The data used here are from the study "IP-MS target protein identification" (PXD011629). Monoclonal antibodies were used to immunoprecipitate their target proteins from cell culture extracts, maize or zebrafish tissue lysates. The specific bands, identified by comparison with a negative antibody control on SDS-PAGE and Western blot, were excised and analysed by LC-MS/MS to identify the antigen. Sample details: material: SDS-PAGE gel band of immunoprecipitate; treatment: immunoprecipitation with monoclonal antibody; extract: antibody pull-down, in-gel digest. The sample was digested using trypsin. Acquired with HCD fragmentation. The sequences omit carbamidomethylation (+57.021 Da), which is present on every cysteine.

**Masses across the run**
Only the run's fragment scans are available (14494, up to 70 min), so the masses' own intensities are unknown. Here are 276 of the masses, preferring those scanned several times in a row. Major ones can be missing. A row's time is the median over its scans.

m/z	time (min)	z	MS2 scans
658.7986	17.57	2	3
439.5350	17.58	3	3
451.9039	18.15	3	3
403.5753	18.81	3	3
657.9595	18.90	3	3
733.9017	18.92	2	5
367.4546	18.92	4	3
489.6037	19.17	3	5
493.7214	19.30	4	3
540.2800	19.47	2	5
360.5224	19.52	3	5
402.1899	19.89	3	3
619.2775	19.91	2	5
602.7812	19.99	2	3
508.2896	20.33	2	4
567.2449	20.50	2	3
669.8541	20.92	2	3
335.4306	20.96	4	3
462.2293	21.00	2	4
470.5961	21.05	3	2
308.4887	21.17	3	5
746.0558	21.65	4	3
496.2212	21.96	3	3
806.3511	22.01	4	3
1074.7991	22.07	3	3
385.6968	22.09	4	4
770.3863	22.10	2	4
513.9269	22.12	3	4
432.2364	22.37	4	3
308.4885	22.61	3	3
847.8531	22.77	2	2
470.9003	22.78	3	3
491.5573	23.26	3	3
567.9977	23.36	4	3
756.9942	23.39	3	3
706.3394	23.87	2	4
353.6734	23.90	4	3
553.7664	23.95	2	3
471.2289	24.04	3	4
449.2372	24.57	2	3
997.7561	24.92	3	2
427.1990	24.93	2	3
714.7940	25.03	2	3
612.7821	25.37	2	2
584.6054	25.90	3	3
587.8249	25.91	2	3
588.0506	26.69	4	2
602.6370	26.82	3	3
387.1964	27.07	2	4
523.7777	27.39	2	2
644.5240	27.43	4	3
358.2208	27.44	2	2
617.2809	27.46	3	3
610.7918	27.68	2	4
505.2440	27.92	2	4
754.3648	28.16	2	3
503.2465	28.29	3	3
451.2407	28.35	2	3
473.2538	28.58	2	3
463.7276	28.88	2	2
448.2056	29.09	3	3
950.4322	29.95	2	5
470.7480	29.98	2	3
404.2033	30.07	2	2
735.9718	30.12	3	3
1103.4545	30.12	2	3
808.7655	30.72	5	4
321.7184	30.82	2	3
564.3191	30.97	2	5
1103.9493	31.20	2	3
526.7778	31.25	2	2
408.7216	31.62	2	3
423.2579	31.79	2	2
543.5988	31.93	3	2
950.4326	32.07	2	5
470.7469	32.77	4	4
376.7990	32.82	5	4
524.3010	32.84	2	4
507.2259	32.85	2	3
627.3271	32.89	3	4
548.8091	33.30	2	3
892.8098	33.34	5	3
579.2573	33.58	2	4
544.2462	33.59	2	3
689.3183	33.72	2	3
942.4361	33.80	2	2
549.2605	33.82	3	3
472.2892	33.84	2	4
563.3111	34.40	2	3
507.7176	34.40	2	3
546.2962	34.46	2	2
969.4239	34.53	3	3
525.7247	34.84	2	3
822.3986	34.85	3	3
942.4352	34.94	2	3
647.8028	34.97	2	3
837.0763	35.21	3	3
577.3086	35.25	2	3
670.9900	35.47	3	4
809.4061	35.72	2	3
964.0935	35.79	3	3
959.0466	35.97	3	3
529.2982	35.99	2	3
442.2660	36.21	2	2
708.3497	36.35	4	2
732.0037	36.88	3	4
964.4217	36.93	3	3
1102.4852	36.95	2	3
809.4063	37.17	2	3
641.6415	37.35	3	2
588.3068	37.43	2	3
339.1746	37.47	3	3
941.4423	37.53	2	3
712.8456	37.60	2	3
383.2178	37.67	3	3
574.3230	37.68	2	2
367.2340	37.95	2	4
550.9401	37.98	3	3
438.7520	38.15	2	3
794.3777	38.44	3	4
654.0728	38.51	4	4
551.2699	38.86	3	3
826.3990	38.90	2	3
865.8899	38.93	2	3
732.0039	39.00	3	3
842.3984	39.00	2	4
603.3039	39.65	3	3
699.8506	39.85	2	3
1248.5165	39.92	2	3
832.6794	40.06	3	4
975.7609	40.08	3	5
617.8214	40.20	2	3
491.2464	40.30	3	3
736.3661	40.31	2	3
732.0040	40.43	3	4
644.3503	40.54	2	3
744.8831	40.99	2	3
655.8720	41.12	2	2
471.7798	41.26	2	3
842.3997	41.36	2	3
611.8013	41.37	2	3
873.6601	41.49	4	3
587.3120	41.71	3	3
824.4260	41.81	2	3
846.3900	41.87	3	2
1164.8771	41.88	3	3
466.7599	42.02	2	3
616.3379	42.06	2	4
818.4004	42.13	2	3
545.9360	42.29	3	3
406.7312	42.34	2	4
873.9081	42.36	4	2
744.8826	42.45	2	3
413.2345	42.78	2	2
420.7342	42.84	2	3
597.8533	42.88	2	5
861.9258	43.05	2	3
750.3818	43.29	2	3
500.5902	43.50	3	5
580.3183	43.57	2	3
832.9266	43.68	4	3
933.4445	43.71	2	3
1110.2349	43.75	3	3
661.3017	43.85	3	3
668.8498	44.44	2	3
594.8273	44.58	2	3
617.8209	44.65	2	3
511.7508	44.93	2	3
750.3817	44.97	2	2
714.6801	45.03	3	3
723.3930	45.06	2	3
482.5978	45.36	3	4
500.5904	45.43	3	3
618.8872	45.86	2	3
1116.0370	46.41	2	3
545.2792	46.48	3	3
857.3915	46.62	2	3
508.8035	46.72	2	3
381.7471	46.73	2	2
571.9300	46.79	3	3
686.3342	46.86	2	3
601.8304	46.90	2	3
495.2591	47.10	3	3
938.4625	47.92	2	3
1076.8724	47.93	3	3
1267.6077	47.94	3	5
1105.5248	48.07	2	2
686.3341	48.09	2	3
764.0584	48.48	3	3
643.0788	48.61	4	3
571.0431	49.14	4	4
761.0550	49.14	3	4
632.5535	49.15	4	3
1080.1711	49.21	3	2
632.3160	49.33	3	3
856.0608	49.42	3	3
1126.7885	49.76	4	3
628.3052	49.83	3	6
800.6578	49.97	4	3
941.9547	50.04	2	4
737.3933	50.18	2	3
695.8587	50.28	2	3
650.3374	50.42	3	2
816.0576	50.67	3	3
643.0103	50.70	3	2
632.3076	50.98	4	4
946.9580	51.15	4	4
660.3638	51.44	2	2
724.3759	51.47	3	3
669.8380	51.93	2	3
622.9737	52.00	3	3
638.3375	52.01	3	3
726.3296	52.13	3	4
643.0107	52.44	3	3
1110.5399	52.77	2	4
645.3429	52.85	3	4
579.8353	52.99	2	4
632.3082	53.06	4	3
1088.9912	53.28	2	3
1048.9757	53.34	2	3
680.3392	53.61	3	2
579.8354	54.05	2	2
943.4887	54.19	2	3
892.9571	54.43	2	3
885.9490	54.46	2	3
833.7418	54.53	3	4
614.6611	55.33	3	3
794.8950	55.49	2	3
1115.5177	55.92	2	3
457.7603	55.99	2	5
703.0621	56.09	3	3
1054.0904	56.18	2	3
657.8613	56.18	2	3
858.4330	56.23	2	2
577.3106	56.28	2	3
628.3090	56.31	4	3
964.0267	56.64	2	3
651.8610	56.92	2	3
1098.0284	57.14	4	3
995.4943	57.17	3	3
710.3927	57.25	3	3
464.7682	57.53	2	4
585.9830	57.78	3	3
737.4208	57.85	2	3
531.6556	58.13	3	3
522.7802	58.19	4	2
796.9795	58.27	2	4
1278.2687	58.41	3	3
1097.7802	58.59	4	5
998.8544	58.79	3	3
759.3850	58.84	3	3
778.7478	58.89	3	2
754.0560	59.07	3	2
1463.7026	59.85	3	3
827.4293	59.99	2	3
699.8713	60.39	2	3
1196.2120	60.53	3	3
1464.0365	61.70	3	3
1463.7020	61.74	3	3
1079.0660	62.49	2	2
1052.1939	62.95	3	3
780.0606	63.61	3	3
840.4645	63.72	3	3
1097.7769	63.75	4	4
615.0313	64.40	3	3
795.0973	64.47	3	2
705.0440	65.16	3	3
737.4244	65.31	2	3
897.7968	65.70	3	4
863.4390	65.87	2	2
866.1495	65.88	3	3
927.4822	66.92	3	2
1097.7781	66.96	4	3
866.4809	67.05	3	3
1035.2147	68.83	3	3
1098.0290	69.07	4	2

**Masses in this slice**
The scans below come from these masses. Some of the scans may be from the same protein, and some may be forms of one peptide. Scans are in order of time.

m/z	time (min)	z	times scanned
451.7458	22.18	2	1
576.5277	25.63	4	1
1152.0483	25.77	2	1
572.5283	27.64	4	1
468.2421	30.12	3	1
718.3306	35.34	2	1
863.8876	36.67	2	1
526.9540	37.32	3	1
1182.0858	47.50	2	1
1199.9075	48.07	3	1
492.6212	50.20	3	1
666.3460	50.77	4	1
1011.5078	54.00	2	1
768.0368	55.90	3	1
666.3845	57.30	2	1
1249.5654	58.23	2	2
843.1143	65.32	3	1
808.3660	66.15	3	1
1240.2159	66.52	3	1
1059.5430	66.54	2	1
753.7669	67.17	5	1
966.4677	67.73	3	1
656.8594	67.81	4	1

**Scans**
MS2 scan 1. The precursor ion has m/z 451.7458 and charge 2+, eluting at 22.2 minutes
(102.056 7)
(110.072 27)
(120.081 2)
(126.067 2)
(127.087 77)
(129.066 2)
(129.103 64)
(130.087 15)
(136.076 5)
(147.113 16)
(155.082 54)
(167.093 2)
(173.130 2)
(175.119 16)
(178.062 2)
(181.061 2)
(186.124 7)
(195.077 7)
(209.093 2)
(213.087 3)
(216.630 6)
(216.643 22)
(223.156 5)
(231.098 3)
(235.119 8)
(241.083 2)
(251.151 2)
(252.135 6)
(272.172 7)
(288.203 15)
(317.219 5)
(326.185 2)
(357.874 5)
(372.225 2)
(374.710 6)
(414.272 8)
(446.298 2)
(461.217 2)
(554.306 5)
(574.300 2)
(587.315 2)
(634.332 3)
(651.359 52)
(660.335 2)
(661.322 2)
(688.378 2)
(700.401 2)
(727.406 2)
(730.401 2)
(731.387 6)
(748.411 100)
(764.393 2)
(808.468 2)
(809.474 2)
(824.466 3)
Marked peaks: y1 +R at 175.119, y2 +L at 288.203, y4 +HE at 554.306, y5 +P at 651.359, y5 2+ at 326.185, y6 +P at 748.411, y6 2+ at 374.710, b2 +GP at 155.082, b3 +P at 252.135, y5-NH3 at 634.332, y6-H2O at 730.401, y6-NH3 at 731.387, a2 at 127.087, PH internal at 235.119, PPHE internal at 461.217, PPHEL internal at 574.300, imm E at 102.056, imm H at 110.072
Proposed sequence: GPPPHELR (firm, 99%)
From: Cleavage stimulation factor subunit 2 (CSTF2, P33240, Homo sapiens)

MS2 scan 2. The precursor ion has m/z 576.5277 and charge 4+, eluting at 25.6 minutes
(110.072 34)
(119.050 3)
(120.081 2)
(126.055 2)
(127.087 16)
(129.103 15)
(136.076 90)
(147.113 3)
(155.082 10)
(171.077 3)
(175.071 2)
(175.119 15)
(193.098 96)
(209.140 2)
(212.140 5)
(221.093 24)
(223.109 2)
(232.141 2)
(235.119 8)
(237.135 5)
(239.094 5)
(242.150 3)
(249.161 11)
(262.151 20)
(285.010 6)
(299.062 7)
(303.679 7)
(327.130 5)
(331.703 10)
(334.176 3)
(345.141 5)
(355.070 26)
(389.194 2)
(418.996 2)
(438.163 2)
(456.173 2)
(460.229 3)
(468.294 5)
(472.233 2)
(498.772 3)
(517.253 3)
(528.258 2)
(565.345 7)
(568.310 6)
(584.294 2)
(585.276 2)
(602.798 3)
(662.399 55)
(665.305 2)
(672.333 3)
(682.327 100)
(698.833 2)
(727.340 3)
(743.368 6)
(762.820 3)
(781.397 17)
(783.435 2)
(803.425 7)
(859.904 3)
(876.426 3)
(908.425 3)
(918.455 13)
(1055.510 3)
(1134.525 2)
Marked peaks: y1 +R at 175.119, y2 +S at 262.151, y4 +HE at 528.258, y5 +G at 585.276, y6 +P at 682.327, y7 +V at 781.397, y8 +H at 918.455, y9 +H at 1055.510, y12 2+ +PPM[Oxidation] at 698.833, y13 2+ +G at 727.340, y16 2+ +PHQ at 908.425, b2 +GY at 221.093, b3 +L at 334.176, y6-NH3 at 665.305, y16-CH4SO 2+ at 876.426, a2 at 193.098, GP-CO internal at 127.087, GP internal at 155.082, HV-CO internal at 209.140, PH internal at 235.119, HV internal at 237.135, GPPH internal at 389.194, PPHQ internal at 460.229, PPHQG internal at 517.253, imm H at 110.072, imm Y at 136.076
Proposed sequence: GYLGPPHQGPPM[Oxidation]HHVPGHESR (firm, 99%)
From: Cleavage stimulation factor subunit 2 (CSTF2, P33240, Homo sapiens)

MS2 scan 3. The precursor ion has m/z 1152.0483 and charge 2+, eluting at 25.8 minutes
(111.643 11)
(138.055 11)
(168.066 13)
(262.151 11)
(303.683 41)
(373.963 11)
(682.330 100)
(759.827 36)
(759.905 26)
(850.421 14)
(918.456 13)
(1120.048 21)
Same neutral mass as scan 2, in a different charge state and at about the same time. Shared peaks include scan 2's y2, y6 and y8.
Marked peaks: y2 +SR at 262.151, y6 at 682.330, y8 +HV at 918.456, b8 at 850.421, prec-CH4SO 2+ at 1120.048
Proposed sequence: GYLGPPHQGPPM[Oxidation]HHVPGHESR (tentative, 60%); else other (tentative, 40%)
From: Cleavage stimulation factor subunit 2 (CSTF2, P33240, Homo sapiens), if the peptide is right

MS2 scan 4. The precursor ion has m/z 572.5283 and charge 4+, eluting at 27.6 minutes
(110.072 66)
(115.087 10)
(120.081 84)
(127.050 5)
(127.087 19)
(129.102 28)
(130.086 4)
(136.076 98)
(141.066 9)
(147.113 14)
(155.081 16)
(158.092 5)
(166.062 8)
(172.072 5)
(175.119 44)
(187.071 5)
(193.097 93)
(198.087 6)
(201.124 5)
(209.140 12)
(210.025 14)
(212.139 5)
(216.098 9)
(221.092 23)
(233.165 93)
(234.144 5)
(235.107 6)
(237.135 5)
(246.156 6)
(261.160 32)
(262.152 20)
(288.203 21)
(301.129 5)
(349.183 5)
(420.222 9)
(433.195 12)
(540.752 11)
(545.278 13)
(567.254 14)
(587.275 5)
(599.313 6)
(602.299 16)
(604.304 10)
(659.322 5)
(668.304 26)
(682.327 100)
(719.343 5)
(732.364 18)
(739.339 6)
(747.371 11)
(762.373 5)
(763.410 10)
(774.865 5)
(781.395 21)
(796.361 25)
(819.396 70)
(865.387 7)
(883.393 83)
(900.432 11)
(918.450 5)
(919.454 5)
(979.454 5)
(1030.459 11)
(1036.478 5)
Relative to scan 2, this peptide measures about 16.00 Da lighter. The peaks in common include scan 2's b2, y1, y2, y6, y7 and y8. Moved by the same mass, divided by the ion's charge: that scan's y13 2+ to 719.343, y16 2+ to 900.432.
Marked peaks: y1 +R at 175.119, y2 +S at 262.152, y6 at 682.327, y7 +V at 781.395, y8 +H at 918.450, y13 2+ at 719.343, y16 2+ +PHQ at 900.432, b2 +GY at 221.092, y1-NH3 at 158.092, y14-NH3 2+ at 774.865, a2 at 193.097, imm H at 110.072, imm Y at 136.076, y8 iso1 at 919.454
Proposed sequence: GYLGPPHQGPPMHHVPGHESR (good, 90%)
From: Cleavage stimulation factor subunit 2 (CSTF2, P33240, Homo sapiens)

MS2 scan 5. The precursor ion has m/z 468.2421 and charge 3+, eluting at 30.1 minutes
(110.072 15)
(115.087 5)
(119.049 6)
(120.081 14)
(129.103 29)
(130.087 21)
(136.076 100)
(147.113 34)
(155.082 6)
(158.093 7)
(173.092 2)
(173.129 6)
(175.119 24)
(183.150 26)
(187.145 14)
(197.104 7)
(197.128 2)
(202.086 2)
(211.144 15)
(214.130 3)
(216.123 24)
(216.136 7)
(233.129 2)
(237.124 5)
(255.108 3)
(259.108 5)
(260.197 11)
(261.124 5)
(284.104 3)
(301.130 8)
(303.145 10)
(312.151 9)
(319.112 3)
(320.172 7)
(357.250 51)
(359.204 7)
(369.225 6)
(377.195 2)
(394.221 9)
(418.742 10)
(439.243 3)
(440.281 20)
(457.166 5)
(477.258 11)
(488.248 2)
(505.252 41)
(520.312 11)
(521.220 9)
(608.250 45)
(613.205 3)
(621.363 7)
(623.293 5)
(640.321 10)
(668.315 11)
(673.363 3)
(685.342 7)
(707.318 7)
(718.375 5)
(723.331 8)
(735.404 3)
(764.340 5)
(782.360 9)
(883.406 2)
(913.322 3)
Marked peaks: y1 +K at 147.113, y2 +I at 260.197, y3 +P at 357.250, y4 +Y at 520.312, y5 +T at 621.363, y6 +N at 735.404, b2 +YR at 320.172, b3 +G at 377.195, b4 +Q at 505.252, b5 +Y at 668.315, b6 +N at 782.360, b7 +T at 883.406, y1-H2O at 129.103, y1-NH3 at 130.087, y6-NH3 at 718.375, y6-H2O 2+ at 359.204, b2-NH3 at 303.145, a4 at 477.258, a5 at 640.321, PI-CO internal at 183.150, PI internal at 211.144, RG internal at 214.130, YP-CO internal at 233.129, YP internal at 261.124, imm Y at 136.076
Proposed sequence: YRGQYNTYPIK (firm, 99%)
From: Protein transport protein Sec61 subunit alpha isoform 1 (SEC61A1, P61619, Homo sapiens) (or a close relative)

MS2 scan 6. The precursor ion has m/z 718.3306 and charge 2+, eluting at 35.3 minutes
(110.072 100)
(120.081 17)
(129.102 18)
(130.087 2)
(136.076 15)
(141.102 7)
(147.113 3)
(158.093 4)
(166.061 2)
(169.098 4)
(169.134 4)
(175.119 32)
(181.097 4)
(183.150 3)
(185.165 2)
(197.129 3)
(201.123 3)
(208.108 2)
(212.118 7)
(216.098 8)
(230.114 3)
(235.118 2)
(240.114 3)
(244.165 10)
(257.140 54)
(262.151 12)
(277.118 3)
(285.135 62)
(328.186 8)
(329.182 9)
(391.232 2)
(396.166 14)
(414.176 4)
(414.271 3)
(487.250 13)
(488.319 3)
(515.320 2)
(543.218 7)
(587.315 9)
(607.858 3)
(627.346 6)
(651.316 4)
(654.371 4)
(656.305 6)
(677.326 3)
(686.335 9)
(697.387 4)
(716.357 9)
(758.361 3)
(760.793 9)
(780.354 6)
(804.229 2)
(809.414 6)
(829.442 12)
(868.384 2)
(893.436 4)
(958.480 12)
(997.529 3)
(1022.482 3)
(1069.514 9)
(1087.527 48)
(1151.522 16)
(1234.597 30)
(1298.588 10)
Marked peaks: y1 +R at 175.119, y5 at 651.316, y6 +E at 780.354, y7 +L at 893.436, y8 +E at 1022.482, y9 +E at 1151.522, y10 +F at 1298.588, b2 +HF at 285.135, b3 +E at 414.176, b4 +E at 543.218, b5 +L at 656.305, y1-NH3 at 158.093, y5-CH4SO at 587.315, y6-CH4SO at 716.357, y7-CH4SO at 829.442, y8-CH4SO at 958.480, y9-CH4SO at 1087.527, y10-CH4SO at 1234.597, b3-H2O at 396.166, b7-H2O at 868.384, a2 at 257.140, FE internal at 277.118, imm H at 110.072, imm F at 120.081
Proposed sequence: HFEELETIM[Oxidation]DR (firm, 99%)
From: SWI/SNF complex subunit SMARCC1 (SMARCC1, Q92922, Homo sapiens) (or a close relative)

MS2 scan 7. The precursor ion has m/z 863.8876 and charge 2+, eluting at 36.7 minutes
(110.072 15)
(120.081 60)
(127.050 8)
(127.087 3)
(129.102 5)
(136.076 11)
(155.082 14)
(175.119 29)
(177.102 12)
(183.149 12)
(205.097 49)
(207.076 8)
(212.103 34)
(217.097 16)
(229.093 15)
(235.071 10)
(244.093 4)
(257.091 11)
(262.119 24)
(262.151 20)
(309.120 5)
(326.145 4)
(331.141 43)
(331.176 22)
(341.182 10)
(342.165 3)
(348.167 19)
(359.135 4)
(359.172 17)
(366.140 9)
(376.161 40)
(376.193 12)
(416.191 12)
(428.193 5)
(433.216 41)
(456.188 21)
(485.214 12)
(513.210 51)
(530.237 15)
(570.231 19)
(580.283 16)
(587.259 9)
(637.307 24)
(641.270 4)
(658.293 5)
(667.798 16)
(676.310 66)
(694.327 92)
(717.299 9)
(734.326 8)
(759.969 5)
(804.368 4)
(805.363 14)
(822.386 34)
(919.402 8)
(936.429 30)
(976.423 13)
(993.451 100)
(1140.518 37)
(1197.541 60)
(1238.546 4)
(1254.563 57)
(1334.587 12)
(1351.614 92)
Marked peaks: y1 +R at 175.119, y2 +S at 262.151, y3 +N at 376.193, y4 +G at 433.216, y5 +F at 580.283, y6 +G at 637.307, y7 +G at 694.327, y8 +Q at 822.386, y9 +N at 936.429, y10 +G at 993.451, y11 +F at 1140.518, y12 +G at 1197.541, y13 +G at 1254.563, y14 +P at 1351.614, y14 2+ at 676.310, b2 +FG at 205.097, b3 +G at 262.119, b4 +N at 376.161, b6 +PG at 530.237, b7 +G at 587.259, b8 +F at 734.326, y3-NH3 at 359.172, y4-NH3 at 416.191, y8-H2O at 804.368, y8-NH3 at 805.363, y9-NH3 at 919.402, y10-NH3 at 976.423, y14-NH3 at 1334.587, y14-NH3 2+ at 667.798, b4-NH3 at 359.135, b5-NH3 at 456.188, b6-NH3 at 513.210, b7-NH3 at 570.231, b8-NH3 at 717.299, a2 at 177.102, a4 at 348.167, PG-CO internal at 127.087, PG internal at 155.082, NP internal at 212.103, GGN internal at 229.093, GGNP internal at 326.145, imm F at 120.081
Proposed sequence: FGGNPGGFGNQGGFGNSR (firm, 99%)
From: TAR DNA-binding protein 43 (TARDBP, Q13148, Homo sapiens)

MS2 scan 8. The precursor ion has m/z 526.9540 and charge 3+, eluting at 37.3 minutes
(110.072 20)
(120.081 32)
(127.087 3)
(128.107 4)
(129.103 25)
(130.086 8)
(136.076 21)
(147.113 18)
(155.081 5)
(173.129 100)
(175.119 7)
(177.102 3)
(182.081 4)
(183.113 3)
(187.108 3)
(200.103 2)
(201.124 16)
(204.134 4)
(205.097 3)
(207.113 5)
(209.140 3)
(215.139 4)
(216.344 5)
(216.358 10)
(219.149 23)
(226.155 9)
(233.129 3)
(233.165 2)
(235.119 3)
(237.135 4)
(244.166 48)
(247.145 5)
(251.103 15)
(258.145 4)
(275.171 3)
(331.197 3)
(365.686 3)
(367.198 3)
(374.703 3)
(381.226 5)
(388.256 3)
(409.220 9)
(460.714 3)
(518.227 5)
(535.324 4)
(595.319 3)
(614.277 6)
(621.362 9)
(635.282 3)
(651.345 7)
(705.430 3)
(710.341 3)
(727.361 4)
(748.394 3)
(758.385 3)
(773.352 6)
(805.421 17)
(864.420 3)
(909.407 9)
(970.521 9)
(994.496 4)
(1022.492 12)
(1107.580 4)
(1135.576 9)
Marked peaks: y1 +K at 147.113, y2 +P at 244.166, y9 at 970.521, y10 +H at 1107.580, b2 +SL at 201.124, y1-H2O at 129.103, y1-NH3 at 130.086, y2-H2O at 226.155, y11-NH3 2+ at 595.319, b2-H2O at 183.113, a2 at 173.129, ATVH internal at 409.220, PDSSNL internal at 614.277, imm H at 110.072
Proposed sequence: SLATVHPDSSNLIPK (good, 90%)
From: Sideroflexin-4 (SFXN4, Q6P4A7, Homo sapiens)

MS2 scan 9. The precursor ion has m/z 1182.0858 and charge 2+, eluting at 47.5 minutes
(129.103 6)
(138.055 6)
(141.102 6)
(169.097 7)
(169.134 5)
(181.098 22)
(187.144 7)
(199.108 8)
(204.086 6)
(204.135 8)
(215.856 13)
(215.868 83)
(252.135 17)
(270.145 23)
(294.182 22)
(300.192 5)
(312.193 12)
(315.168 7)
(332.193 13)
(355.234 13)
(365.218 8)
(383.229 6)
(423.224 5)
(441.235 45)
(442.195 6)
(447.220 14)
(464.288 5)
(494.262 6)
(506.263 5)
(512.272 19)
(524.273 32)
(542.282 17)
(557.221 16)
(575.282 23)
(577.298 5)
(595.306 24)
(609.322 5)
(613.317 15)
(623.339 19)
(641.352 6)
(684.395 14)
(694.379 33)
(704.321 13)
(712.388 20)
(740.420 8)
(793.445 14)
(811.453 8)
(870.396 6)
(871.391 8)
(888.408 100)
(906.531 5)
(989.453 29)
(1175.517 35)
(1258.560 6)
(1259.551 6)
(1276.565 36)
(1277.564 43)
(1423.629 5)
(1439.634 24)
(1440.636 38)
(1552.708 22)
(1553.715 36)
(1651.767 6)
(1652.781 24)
Marked peaks: y2 +GK at 204.135, y3 +Q at 332.193, y4 +D at 447.220, y5 +Q at 575.282, y6 +E at 704.321, y8 +PS at 888.408, y9 +T at 989.453, y11 +GE at 1175.517, y12 +T at 1276.565, y13 +Y at 1439.634, y14 +L at 1552.708, y15 +V at 1651.767, b2 +AP at 169.097, b3 +T at 270.145, b4 +I at 383.229, b5 +E at 512.272, b6 +T at 613.317, b7 +V at 712.388, b8 +V at 811.453, y1-H2O at 129.103, y3-NH3 at 315.168, y8-H2O at 870.396, y12-H2O at 1258.560, y12-NH3 at 1259.551, b3-H2O at 252.135, b4-H2O at 365.218, b5-H2O at 494.262, b6-H2O at 595.306, b7-H2O at 694.379, b8-H2O at 793.445, b9-H2O at 906.531, a2 at 141.102, a4 at 355.234, a7 at 684.395, PT-H2O internal at 181.098, PT internal at 199.108, PTI-H2O internal at 294.182, TVV internal at 300.192, PTI internal at 312.193, PTIE internal at 441.235, PSEQ internal at 442.195, PTIET internal at 542.282, PSEQD internal at 557.221, PTIETV internal at 641.352, y12 iso1 at 1277.564, y13 iso1 at 1440.636, y14 iso1 at 1553.715
Proposed sequence: APTIETVVLYTGETPSEQDQGK (firm, 99%)
From: Large ribosomal subunit protein bL32m (MRPL32, Q9BYC8, Homo sapiens)

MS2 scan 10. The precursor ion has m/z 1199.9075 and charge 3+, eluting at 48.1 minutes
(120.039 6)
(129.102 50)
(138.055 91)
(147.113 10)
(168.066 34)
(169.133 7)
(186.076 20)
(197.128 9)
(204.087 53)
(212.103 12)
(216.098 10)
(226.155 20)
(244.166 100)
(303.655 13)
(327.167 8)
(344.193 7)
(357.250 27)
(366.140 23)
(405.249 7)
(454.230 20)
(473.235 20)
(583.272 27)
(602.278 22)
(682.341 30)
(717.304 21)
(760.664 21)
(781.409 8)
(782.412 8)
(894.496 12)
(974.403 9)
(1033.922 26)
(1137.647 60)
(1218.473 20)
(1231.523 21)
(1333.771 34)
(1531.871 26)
Marked peaks: y1 +K at 147.113, y2 +P at 244.166, y3 +L at 357.250, y10 at 1137.647, y12 +PV at 1333.771, y14 +PT at 1531.871, b2 +SQ at 216.098, b3 +K at 344.193, b4 +E at 473.235, b5 +E at 602.278, b6 +D at 717.304, b8 +EQ at 974.403, b10 +ED at 1218.473, b17 2+ at 1033.922, y1-H2O at 129.102, y2-H2O at 226.155, b3-NH3 at 327.167, PV-CO internal at 169.133, PV internal at 197.128, PN internal at 212.103, PNIE internal at 454.230, PNIEE internal at 583.272, PNIEEV internal at 682.341
Proposed sequence: SQKEEDEQEDLTKDM[Oxidation]EDPTPVPNIEEVVLPK (good, 90%)
From: SWI/SNF complex subunit SMARCC1 (SMARCC1, Q92922, Homo sapiens)

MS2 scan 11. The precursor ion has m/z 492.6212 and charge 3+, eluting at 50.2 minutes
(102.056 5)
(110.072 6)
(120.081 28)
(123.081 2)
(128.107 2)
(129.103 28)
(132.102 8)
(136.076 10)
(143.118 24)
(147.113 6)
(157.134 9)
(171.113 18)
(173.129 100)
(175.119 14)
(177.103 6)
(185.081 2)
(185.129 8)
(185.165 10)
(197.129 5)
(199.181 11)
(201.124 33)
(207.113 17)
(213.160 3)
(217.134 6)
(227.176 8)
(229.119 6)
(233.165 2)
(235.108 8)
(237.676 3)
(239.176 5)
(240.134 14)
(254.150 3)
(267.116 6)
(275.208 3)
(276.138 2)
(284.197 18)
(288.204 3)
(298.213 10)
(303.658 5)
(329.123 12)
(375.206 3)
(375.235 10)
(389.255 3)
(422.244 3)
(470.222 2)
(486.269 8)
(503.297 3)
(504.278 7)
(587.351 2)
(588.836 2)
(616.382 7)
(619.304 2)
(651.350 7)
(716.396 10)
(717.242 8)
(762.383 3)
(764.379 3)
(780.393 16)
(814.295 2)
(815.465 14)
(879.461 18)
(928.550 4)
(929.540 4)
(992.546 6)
Marked peaks: y1 +K at 147.113, y2 +K at 275.208, y3 +M[Oxidation] at 422.244, y5 +TQ at 651.350, y6 +E at 780.393, y7 +V at 879.461, y8 +L at 992.546, y10 2+ +AL at 588.836, b2 +SL at 201.124, y1-H2O at 129.103, y5-CH4SO at 587.351, y6-CH4SO at 716.396, y6-H2O at 762.383, y7-CH4SO at 815.465, y8-CH4SO at 928.550, a2 at 173.129, LVA internal at 284.197, ALL internal at 298.213, imm E at 102.056
Proposed sequence: SLVALLVETQM[Oxidation]KK (firm, 99%)
From: SWI/SNF complex subunit SMARCC1 (SMARCC1, Q92922, Homo sapiens) (or a close relative)

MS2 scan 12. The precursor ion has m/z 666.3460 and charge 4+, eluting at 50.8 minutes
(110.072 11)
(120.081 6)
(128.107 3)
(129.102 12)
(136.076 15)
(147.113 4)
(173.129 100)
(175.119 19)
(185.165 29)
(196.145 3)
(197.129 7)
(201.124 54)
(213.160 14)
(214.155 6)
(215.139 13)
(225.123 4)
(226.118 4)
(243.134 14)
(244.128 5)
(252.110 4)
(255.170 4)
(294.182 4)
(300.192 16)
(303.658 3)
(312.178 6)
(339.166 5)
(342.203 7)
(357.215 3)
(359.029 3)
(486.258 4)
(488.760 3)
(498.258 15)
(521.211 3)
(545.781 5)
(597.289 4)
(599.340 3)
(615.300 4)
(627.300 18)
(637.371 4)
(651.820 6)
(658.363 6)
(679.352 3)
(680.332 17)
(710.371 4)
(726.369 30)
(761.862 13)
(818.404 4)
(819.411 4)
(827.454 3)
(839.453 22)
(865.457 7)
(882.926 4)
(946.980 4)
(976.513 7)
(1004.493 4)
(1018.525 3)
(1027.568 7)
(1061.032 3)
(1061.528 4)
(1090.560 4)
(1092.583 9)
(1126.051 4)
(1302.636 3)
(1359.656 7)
Marked peaks: y1 +R at 175.119, y2 +H at 312.178, y3 +W at 498.258, y4 +E at 627.300, y5 +V at 726.369, y6 +L at 839.453, y7 +H at 976.513, y7 2+ at 488.760, y8 +N at 1090.560, y8 2+ at 545.781, y10 +PD at 1302.636, y10 2+ at 651.820, y11 +G at 1359.656, y11 2+ at 680.332, y12 2+ +Y at 761.862, y13 2+ +L at 818.404, y14 2+ +E at 882.926, y15 2+ +K at 946.980, y16 2+ +D at 1004.493, y17 2+ +L at 1061.032, b2 +SL at 201.124, b3 +V at 300.192, b9 at 1027.568, a2 at 173.129, LV-CO internal at 185.165, LV internal at 213.160, IE-CO internal at 215.139, IE-H2O internal at 225.123, IE internal at 243.134, DK internal at 244.128, NH internal at 252.110, VIE internal at 342.203, LDK internal at 357.215, ELDK internal at 486.258, imm H at 110.072, imm Y at 136.076, y17 2+ iso1 at 1061.528
Proposed sequence: SLVIELDKELYGPDNHLVEWHR (firm, 99%)
From: SWI/SNF-related matrix-associated actin-dependent regulator of chromatin subfamily D member 2 (SMARCD2, Q92925, Homo sapiens)

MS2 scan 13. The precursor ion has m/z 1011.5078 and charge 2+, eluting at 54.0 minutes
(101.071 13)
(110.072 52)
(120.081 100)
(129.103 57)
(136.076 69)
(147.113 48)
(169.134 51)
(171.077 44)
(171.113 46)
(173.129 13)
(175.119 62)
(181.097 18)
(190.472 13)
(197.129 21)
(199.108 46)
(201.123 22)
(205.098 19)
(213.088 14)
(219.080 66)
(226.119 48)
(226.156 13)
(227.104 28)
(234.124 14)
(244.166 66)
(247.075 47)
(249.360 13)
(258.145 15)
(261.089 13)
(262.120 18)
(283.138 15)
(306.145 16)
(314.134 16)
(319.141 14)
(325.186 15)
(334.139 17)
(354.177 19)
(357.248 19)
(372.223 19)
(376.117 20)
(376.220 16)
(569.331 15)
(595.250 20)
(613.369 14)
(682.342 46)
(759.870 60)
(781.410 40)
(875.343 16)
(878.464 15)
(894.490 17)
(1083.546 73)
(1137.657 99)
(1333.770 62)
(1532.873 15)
Against scan 10, the neutral mass is about 1575.70 Da lighter. The peaks in common include that scan's y1, y2, y3, y10 and y12.
Marked peaks: y1 +K at 147.113, y2 +P at 244.166, y3 +L at 357.248, y10 at 1137.657, y10 2+ at 569.331, y12 +PV at 1333.770, b2 +DM at 247.075, b3 +E at 376.117, y1-H2O at 129.103, y2-H2O at 226.156, a2 at 219.080, DPT internal at 314.134, PNI internal at 325.186, PNIEEV internal at 682.342
Proposed sequence: DMEDPTPVPNIEEVVLPK (good, 90%)
From: SWI/SNF complex subunit SMARCC1 (SMARCC1, Q92922, Homo sapiens)

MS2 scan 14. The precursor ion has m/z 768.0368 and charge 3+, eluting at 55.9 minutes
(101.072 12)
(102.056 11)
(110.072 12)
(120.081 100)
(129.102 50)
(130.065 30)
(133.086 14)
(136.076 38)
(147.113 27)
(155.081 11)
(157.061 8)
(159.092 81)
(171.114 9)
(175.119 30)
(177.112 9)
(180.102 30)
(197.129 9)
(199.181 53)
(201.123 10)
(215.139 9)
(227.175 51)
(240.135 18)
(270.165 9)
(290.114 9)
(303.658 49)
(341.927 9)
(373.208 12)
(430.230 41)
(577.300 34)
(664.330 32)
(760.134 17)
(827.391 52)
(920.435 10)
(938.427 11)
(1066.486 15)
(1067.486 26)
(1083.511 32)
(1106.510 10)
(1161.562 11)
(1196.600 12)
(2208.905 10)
Marked peaks: y1 +K at 147.113, y3 +PE at 373.208, y4 +G at 430.230, y5 +F at 577.300, y6 +S at 664.330, y7 +Y at 827.391, y9 +QQ at 1083.511, y10 +I at 1196.600, b2 +LL at 227.175, b8 at 920.435, b9 +W at 1106.510, y1-H2O at 129.102, y8-NH3 at 938.427, y9-NH3 at 1066.486, a2 at 199.181, GP internal at 155.081, imm Q at 101.072, imm E at 102.056, imm F at 120.081, imm Y at 136.076, imm W at 159.092
Proposed sequence: LLFSQGCNWIQQYSFGPEK (firm, 99%)
From: Inactive ubiquitin thioesterase OTULINL (OTULINL, Q9NUU6, Homo sapiens)

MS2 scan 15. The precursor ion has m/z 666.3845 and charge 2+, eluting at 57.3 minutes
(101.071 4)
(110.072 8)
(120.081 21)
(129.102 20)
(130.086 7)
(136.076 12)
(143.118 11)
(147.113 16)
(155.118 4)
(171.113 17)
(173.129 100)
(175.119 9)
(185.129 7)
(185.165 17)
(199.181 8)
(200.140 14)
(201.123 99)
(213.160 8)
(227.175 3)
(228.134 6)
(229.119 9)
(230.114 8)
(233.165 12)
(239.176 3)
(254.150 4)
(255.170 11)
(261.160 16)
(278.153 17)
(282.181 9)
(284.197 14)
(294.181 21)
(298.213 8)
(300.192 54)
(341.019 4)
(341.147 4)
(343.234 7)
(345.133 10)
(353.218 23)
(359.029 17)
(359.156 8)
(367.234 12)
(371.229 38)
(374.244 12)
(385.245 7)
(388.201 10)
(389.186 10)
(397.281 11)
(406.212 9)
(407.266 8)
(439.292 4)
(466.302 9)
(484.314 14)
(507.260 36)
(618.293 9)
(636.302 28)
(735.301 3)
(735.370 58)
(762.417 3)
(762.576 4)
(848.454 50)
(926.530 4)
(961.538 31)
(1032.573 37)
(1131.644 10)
Relative to scan 11, the neutral mass is about 144.09 Da lighter. The peaks in common include scan 11's b2 and y1. Moved by the same mass: that scan's y3 to 278.153 (y2 here), y5 to 507.260 (y4 here), y6 to 636.302 (y5 here), y7 to 735.370 (y6 here), y8 to 848.454 (y7 here).
Marked peaks: y1 +K at 147.113, y2 +M at 278.153, y3 +Q at 406.212, y4 +T at 507.260, y5 +E at 636.302, y6 +V at 735.370, y7 +L at 848.454, y8 +L at 961.538, y9 +A at 1032.573, y10 +V at 1131.644, b2 +SL at 201.123, b3 +V at 300.192, b4 +A at 371.229, b5 +L at 484.314, y1-H2O at 129.102, y1-NH3 at 130.086, y3-H2O at 388.201, y3-NH3 at 389.186, y5-H2O at 618.293, b3-H2O at 282.181, b4-H2O at 353.218, b5-H2O at 466.302, a2 at 173.129, a4 at 343.234, VA-CO internal at 143.118, VA internal at 171.113, AL internal at 185.129, LV-CO internal at 185.165, LL-CO internal at 199.181, LV internal at 213.160, LL internal at 227.175, VE internal at 229.119, TQ internal at 230.114, LVA internal at 284.197, ALL internal at 298.213, ETQ-H2O internal at 341.147, ETQ internal at 359.156, LVAL internal at 397.281, imm Q at 101.071
Proposed sequence: SLVALLVETQMK (firm, 99%)
From: SWI/SNF complex subunit SMARCC1 (SMARCC1, Q92922, Homo sapiens) (or a close relative)

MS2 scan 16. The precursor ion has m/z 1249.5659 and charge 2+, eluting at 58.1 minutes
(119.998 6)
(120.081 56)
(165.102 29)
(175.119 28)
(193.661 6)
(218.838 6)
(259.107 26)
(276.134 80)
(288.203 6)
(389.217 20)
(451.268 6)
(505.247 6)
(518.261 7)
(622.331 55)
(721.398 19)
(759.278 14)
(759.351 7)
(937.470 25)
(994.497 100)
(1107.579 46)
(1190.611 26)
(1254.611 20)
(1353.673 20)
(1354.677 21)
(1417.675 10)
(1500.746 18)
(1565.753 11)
Marked peaks: none made
Proposed sequence: unknown

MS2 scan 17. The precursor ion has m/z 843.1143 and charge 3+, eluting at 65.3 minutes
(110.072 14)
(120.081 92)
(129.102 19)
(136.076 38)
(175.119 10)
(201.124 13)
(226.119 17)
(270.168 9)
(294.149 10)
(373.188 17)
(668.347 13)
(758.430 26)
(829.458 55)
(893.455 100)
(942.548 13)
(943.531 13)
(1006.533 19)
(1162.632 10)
Marked peaks: y2 +M[Oxidation]K at 294.149, y5 +FVQ at 668.347, y7 +PQ at 893.455, y8 +I at 1006.533, y10 +GV at 1162.632, b2 +SL at 201.124, y1-H2O at 129.102, y7-CH4SO at 829.458, y8-CH4SO at 942.548, PQ internal at 226.119, PQF internal at 373.188, imm F at 120.081
Proposed sequence: SLLM[Oxidation]AGAVASSTFLGVIPQFVQM[Oxidation]K (good, 90%)
From: Sideroflexin-4 (SFXN4, Q6P4A7, Homo sapiens)

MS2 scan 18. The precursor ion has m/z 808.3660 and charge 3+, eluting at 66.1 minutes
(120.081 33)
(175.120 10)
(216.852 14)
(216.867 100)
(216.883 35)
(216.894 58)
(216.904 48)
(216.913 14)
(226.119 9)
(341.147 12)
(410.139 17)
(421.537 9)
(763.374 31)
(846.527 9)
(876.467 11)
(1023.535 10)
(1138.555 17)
Marked peaks: y1 +R at 175.120, y5 at 763.374, y6 +I at 876.467, y7 +F at 1023.535, y8 +D at 1138.555, b3 +DFM[Oxidation] at 410.139, DPQ internal at 341.147, imm F at 120.081
Proposed sequence: DFM[Oxidation]LSFSTDPQDFIQEW[Dioxidation]LR (speculative, 35%); else other (fair, 65%)
From: SWI/SNF-related matrix-associated actin-dependent regulator of chromatin subfamily D member 2 (SMARCD2, Q92925, Homo sapiens), if the peptide is right

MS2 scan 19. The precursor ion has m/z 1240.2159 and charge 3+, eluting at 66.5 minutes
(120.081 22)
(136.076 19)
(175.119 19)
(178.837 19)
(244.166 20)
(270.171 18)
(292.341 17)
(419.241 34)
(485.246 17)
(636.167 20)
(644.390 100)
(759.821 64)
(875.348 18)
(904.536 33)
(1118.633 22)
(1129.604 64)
Marked peaks: y1 +R at 175.119, y3 +PF at 419.241, y5 +PK at 644.390, y7 +FI at 904.536, y9 +DV at 1118.633, imm F at 120.081, imm Y at 136.076
Proposed sequence: CTEDM[Oxidation]TEDELREFFSQ[Deamidated]YGDVMDVFIPKPFR (tentative, 45%); else CTEDM[Oxidation]TEDELREFFSQYGDVMDVFIPKPFR with an M+1 precursor (speculative, 10%); else other (tentative, 45%)
Deamidation and a 13C precursor both add about 1 Da.
From: TAR DNA-binding protein 43 (TARDBP, Q13148, Homo sapiens), if the peptide is right

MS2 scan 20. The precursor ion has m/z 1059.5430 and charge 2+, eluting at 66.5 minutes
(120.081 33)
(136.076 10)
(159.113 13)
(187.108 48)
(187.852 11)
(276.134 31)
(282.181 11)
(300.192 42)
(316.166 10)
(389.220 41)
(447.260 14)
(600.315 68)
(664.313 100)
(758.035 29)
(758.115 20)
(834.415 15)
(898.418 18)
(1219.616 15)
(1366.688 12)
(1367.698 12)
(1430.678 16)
Marked peaks: y5 at 664.313, y7 +SF at 898.418, y12 at 1430.678, b2 +SV at 187.108, b3 +L at 300.192, b4 +F at 447.260, y5-CH4SO at 600.315, y7-CH4SO at 834.415, y11-CH4SO at 1219.616, y12-CH4SO at 1366.688, b3-H2O at 282.181, a2 at 159.113, FQ internal at 276.134, LFQ internal at 389.220, imm F at 120.081, y12-CH4SO iso1 at 1367.698
Proposed sequence: SVLFQIFSQGISFPSWM[Oxidation]K (good, 90%)
From: Inactive ubiquitin thioesterase OTULINL (OTULINL, Q9NUU6, Homo sapiens)

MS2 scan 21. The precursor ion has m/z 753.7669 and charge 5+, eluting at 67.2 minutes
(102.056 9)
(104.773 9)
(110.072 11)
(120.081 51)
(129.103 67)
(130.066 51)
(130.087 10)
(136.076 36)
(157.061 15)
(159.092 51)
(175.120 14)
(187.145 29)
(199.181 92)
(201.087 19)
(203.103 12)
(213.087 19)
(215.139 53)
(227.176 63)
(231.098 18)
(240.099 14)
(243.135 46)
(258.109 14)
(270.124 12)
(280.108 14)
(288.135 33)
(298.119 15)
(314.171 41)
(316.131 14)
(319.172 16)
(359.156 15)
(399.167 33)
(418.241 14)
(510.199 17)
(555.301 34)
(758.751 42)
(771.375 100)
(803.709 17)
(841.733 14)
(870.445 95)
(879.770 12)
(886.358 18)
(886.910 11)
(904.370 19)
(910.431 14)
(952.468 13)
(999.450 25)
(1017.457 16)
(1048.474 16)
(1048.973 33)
Marked peaks: y1 +R at 175.120, y3 +GS at 319.172, y4 +V at 418.241, y5 +H at 555.301, y7 +SE at 771.375, y8 +V at 870.445, y17 2+ at 1048.474, y20 3+ +EAL at 803.709, b2 +EW at 316.131, b7 at 904.370, b8 +L at 1017.457, b2-H2O at 298.119, b3-H2O at 399.167, b7-H2O at 886.358, b8-H2O at 999.450, a1 at 102.056, a2 at 288.135, TL-CO internal at 187.145, LL-CO internal at 199.181, EA internal at 201.087, TE-CO internal at 203.103, TE-H2O internal at 213.087, TL internal at 215.139, LL internal at 227.176, TE internal at 231.098, EQ-H2O internal at 240.099, LE internal at 243.135, EQ internal at 258.109, LEA internal at 314.171, TEQ internal at 359.156, imm H at 110.072, imm Y at 136.076, imm W at 159.092, y17 2+ iso1 at 1048.973
Proposed sequence: EWTEQETLLLLEALEM[Oxidation]YKDDWNKVSEHVGSR (good, 90%)
From: SWI/SNF complex subunit SMARCC1 (SMARCC1, Q92922, Homo sapiens) (or a close relative)

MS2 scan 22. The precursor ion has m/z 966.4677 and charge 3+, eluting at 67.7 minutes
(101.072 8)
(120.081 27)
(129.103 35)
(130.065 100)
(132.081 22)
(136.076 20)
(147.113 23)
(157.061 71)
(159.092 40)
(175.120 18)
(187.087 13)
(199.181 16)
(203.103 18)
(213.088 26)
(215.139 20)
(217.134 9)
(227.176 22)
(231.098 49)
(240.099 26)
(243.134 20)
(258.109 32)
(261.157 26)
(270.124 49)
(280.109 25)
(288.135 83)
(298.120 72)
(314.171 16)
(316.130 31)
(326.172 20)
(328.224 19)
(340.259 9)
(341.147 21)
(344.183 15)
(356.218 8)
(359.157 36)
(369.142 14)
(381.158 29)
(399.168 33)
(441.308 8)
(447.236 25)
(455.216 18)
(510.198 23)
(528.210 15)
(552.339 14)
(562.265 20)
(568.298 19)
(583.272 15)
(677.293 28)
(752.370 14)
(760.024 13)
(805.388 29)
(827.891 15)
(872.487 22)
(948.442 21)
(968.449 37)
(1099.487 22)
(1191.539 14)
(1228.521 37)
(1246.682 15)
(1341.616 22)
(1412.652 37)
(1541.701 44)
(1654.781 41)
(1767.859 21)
Marked peaks: y1 +K at 147.113, y2 +N at 261.157, y3 +W at 447.236, y4 +D at 562.265, y5 +D at 677.293, y6 +K at 805.388, y7 +Y at 968.449, y8 +M at 1099.487, y9 +E at 1228.521, y10 +L at 1341.616, y11 +A at 1412.652, y12 +E at 1541.701, y13 +L at 1654.781, y13 2+ at 827.891, y14 +L at 1767.859, b2 +EW at 316.130, y1-H2O at 129.103, b2-H2O at 298.120, b3-H2O at 399.168, b4-H2O at 528.210, a2 at 288.135, LL-CO internal at 199.181, TE-CO internal at 203.103, TE-H2O internal at 213.088, TL internal at 215.139, LL internal at 227.176, TE internal at 231.098, EQ-H2O internal at 240.099, LE internal at 243.134, EQ internal at 258.109, LEA internal at 314.171, ETL-H2O internal at 326.172, TLL internal at 328.224, LLL internal at 340.259, TEQ-H2O internal at 341.147, ETL internal at 344.183, LLE internal at 356.218, TEQ internal at 359.157, TLLL internal at 441.308, imm Q at 101.072, imm Y at 136.076, imm W at 159.092
Proposed sequence: EWTEQETLLLLEALEMYKDDWNK (firm, 99%)
From: SWI/SNF complex subunit SMARCC1 (SMARCC1, Q92922, Homo sapiens) (or a close relative)

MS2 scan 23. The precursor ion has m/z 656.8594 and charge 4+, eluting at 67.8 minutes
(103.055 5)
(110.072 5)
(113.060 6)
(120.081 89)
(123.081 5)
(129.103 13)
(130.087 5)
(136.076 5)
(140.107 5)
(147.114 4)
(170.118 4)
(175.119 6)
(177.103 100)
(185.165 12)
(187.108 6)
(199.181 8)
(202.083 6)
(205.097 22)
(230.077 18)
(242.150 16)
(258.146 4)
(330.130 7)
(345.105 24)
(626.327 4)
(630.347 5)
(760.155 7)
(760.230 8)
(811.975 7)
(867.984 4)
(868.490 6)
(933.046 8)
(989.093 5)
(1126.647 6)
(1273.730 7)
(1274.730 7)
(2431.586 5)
Marked peaks: y1 +K at 147.114, y5 at 630.347, y9 at 1126.647, y10 +F at 1273.730, y13 2+ +IVH at 811.975, y16 2+ +LLQ at 989.093, b2 +GF at 205.097, y1-H2O at 129.103, y1-NH3 at 130.087, y2-H2O at 258.146, a2 at 177.103, ND-CO internal at 202.083, ND internal at 230.077, LQ internal at 242.150, DDV internal at 330.130, NDD internal at 345.105, imm H at 110.072, imm F at 120.081, y10 iso1 at 1274.730
Proposed sequence: GFNDDVLLQIVHFLLNRPKEEK (good, 90%)
From: Large ribosomal subunit protein mL65 (MRPS30, Q9NP92, Homo sapiens)

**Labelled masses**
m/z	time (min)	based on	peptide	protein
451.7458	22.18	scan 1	GPPPHELR	CSTF2
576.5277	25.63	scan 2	GYLGPPHQGPPM[Oxidation]HHVPGHESR	CSTF2
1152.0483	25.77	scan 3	GYLGPPHQGPPM[Oxidation]HHVPGHESR (uncertain)	CSTF2, if the peptide is right
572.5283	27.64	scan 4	GYLGPPHQGPPMHHVPGHESR	CSTF2
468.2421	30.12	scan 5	YRGQYNTYPIK	SEC61A1 (or a close relative)
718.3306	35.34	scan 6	HFEELETIM[Oxidation]DR	SMARCC1 (or a close relative)
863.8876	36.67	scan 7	FGGNPGGFGNQGGFGNSR	TARDBP
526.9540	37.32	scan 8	SLATVHPDSSNLIPK	SFXN4
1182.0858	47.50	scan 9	APTIETVVLYTGETPSEQDQGK	MRPL32
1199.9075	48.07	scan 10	SQKEEDEQEDLTKDM[Oxidation]EDPTPVPNIEEVVLPK	SMARCC1
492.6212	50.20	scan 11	SLVALLVETQM[Oxidation]KK	SMARCC1 (or a close relative)
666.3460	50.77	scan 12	SLVIELDKELYGPDNHLVEWHR	SMARCD2
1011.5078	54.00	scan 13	DMEDPTPVPNIEEVVLPK	SMARCC1
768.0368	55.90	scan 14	LLFSQGCNWIQQYSFGPEK	OTULINL
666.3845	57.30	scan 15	SLVALLVETQMK	SMARCC1 (or a close relative)
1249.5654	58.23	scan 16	unassigned	-
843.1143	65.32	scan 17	SLLM[Oxidation]AGAVASSTFLGVIPQFVQM[Oxidation]K	SFXN4
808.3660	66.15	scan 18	DFM[Oxidation]LSFSTDPQDFIQEW[Dioxidation]LR (only a guess)	SMARCD2, if the peptide is right
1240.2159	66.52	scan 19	CTEDM[Oxidation]TEDELREFFSQ[Deamidated]YGDVMDVFIPKPFR (only a guess)	TARDBP, if the peptide is right
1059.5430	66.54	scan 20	SVLFQIFSQGISFPSWM[Oxidation]K	OTULINL
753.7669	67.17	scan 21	EWTEQETLLLLEALEM[Oxidation]YKDDWNKVSEHVGSR	SMARCC1 (or a close relative)
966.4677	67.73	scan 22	EWTEQETLLLLEALEMYKDDWNK	SMARCC1 (or a close relative)
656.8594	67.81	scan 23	GFNDDVLLQIVHFLLNRPKEEK	MRPS30

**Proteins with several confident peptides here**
- Scans 1, 2 and 4: 2 peptides of Cleavage stimulation factor subunit 2 (CSTF2, P33240, Homo sapiens). These scans cover residues 345-373 of its 577 residues. Scan 3 may belong here too.
- Scans 6, 10, 11, 13, 15, 21 and 22: 7 peptides of SWI/SNF complex subunit SMARCC1 (SMARCC1, Q92922, Homo sapiens). These scans cover residues 357-387, 622-652, 894-906 and 913-923 of its 1105 residues. 5 of the peptides could also come from a close relative.
- Scans 8 and 17: 2 peptides of Sideroflexin-4 (SFXN4, Q6P4A7, Homo sapiens). These scans cover residues 92-106 and 165-188 of its 337 residues.
- Scans 14 and 20: 2 peptides of Inactive ubiquitin thioesterase OTULINL (OTULINL, Q9NUU6, Homo sapiens). These scans cover residues 143-160 and 171-189 of its 356 residues.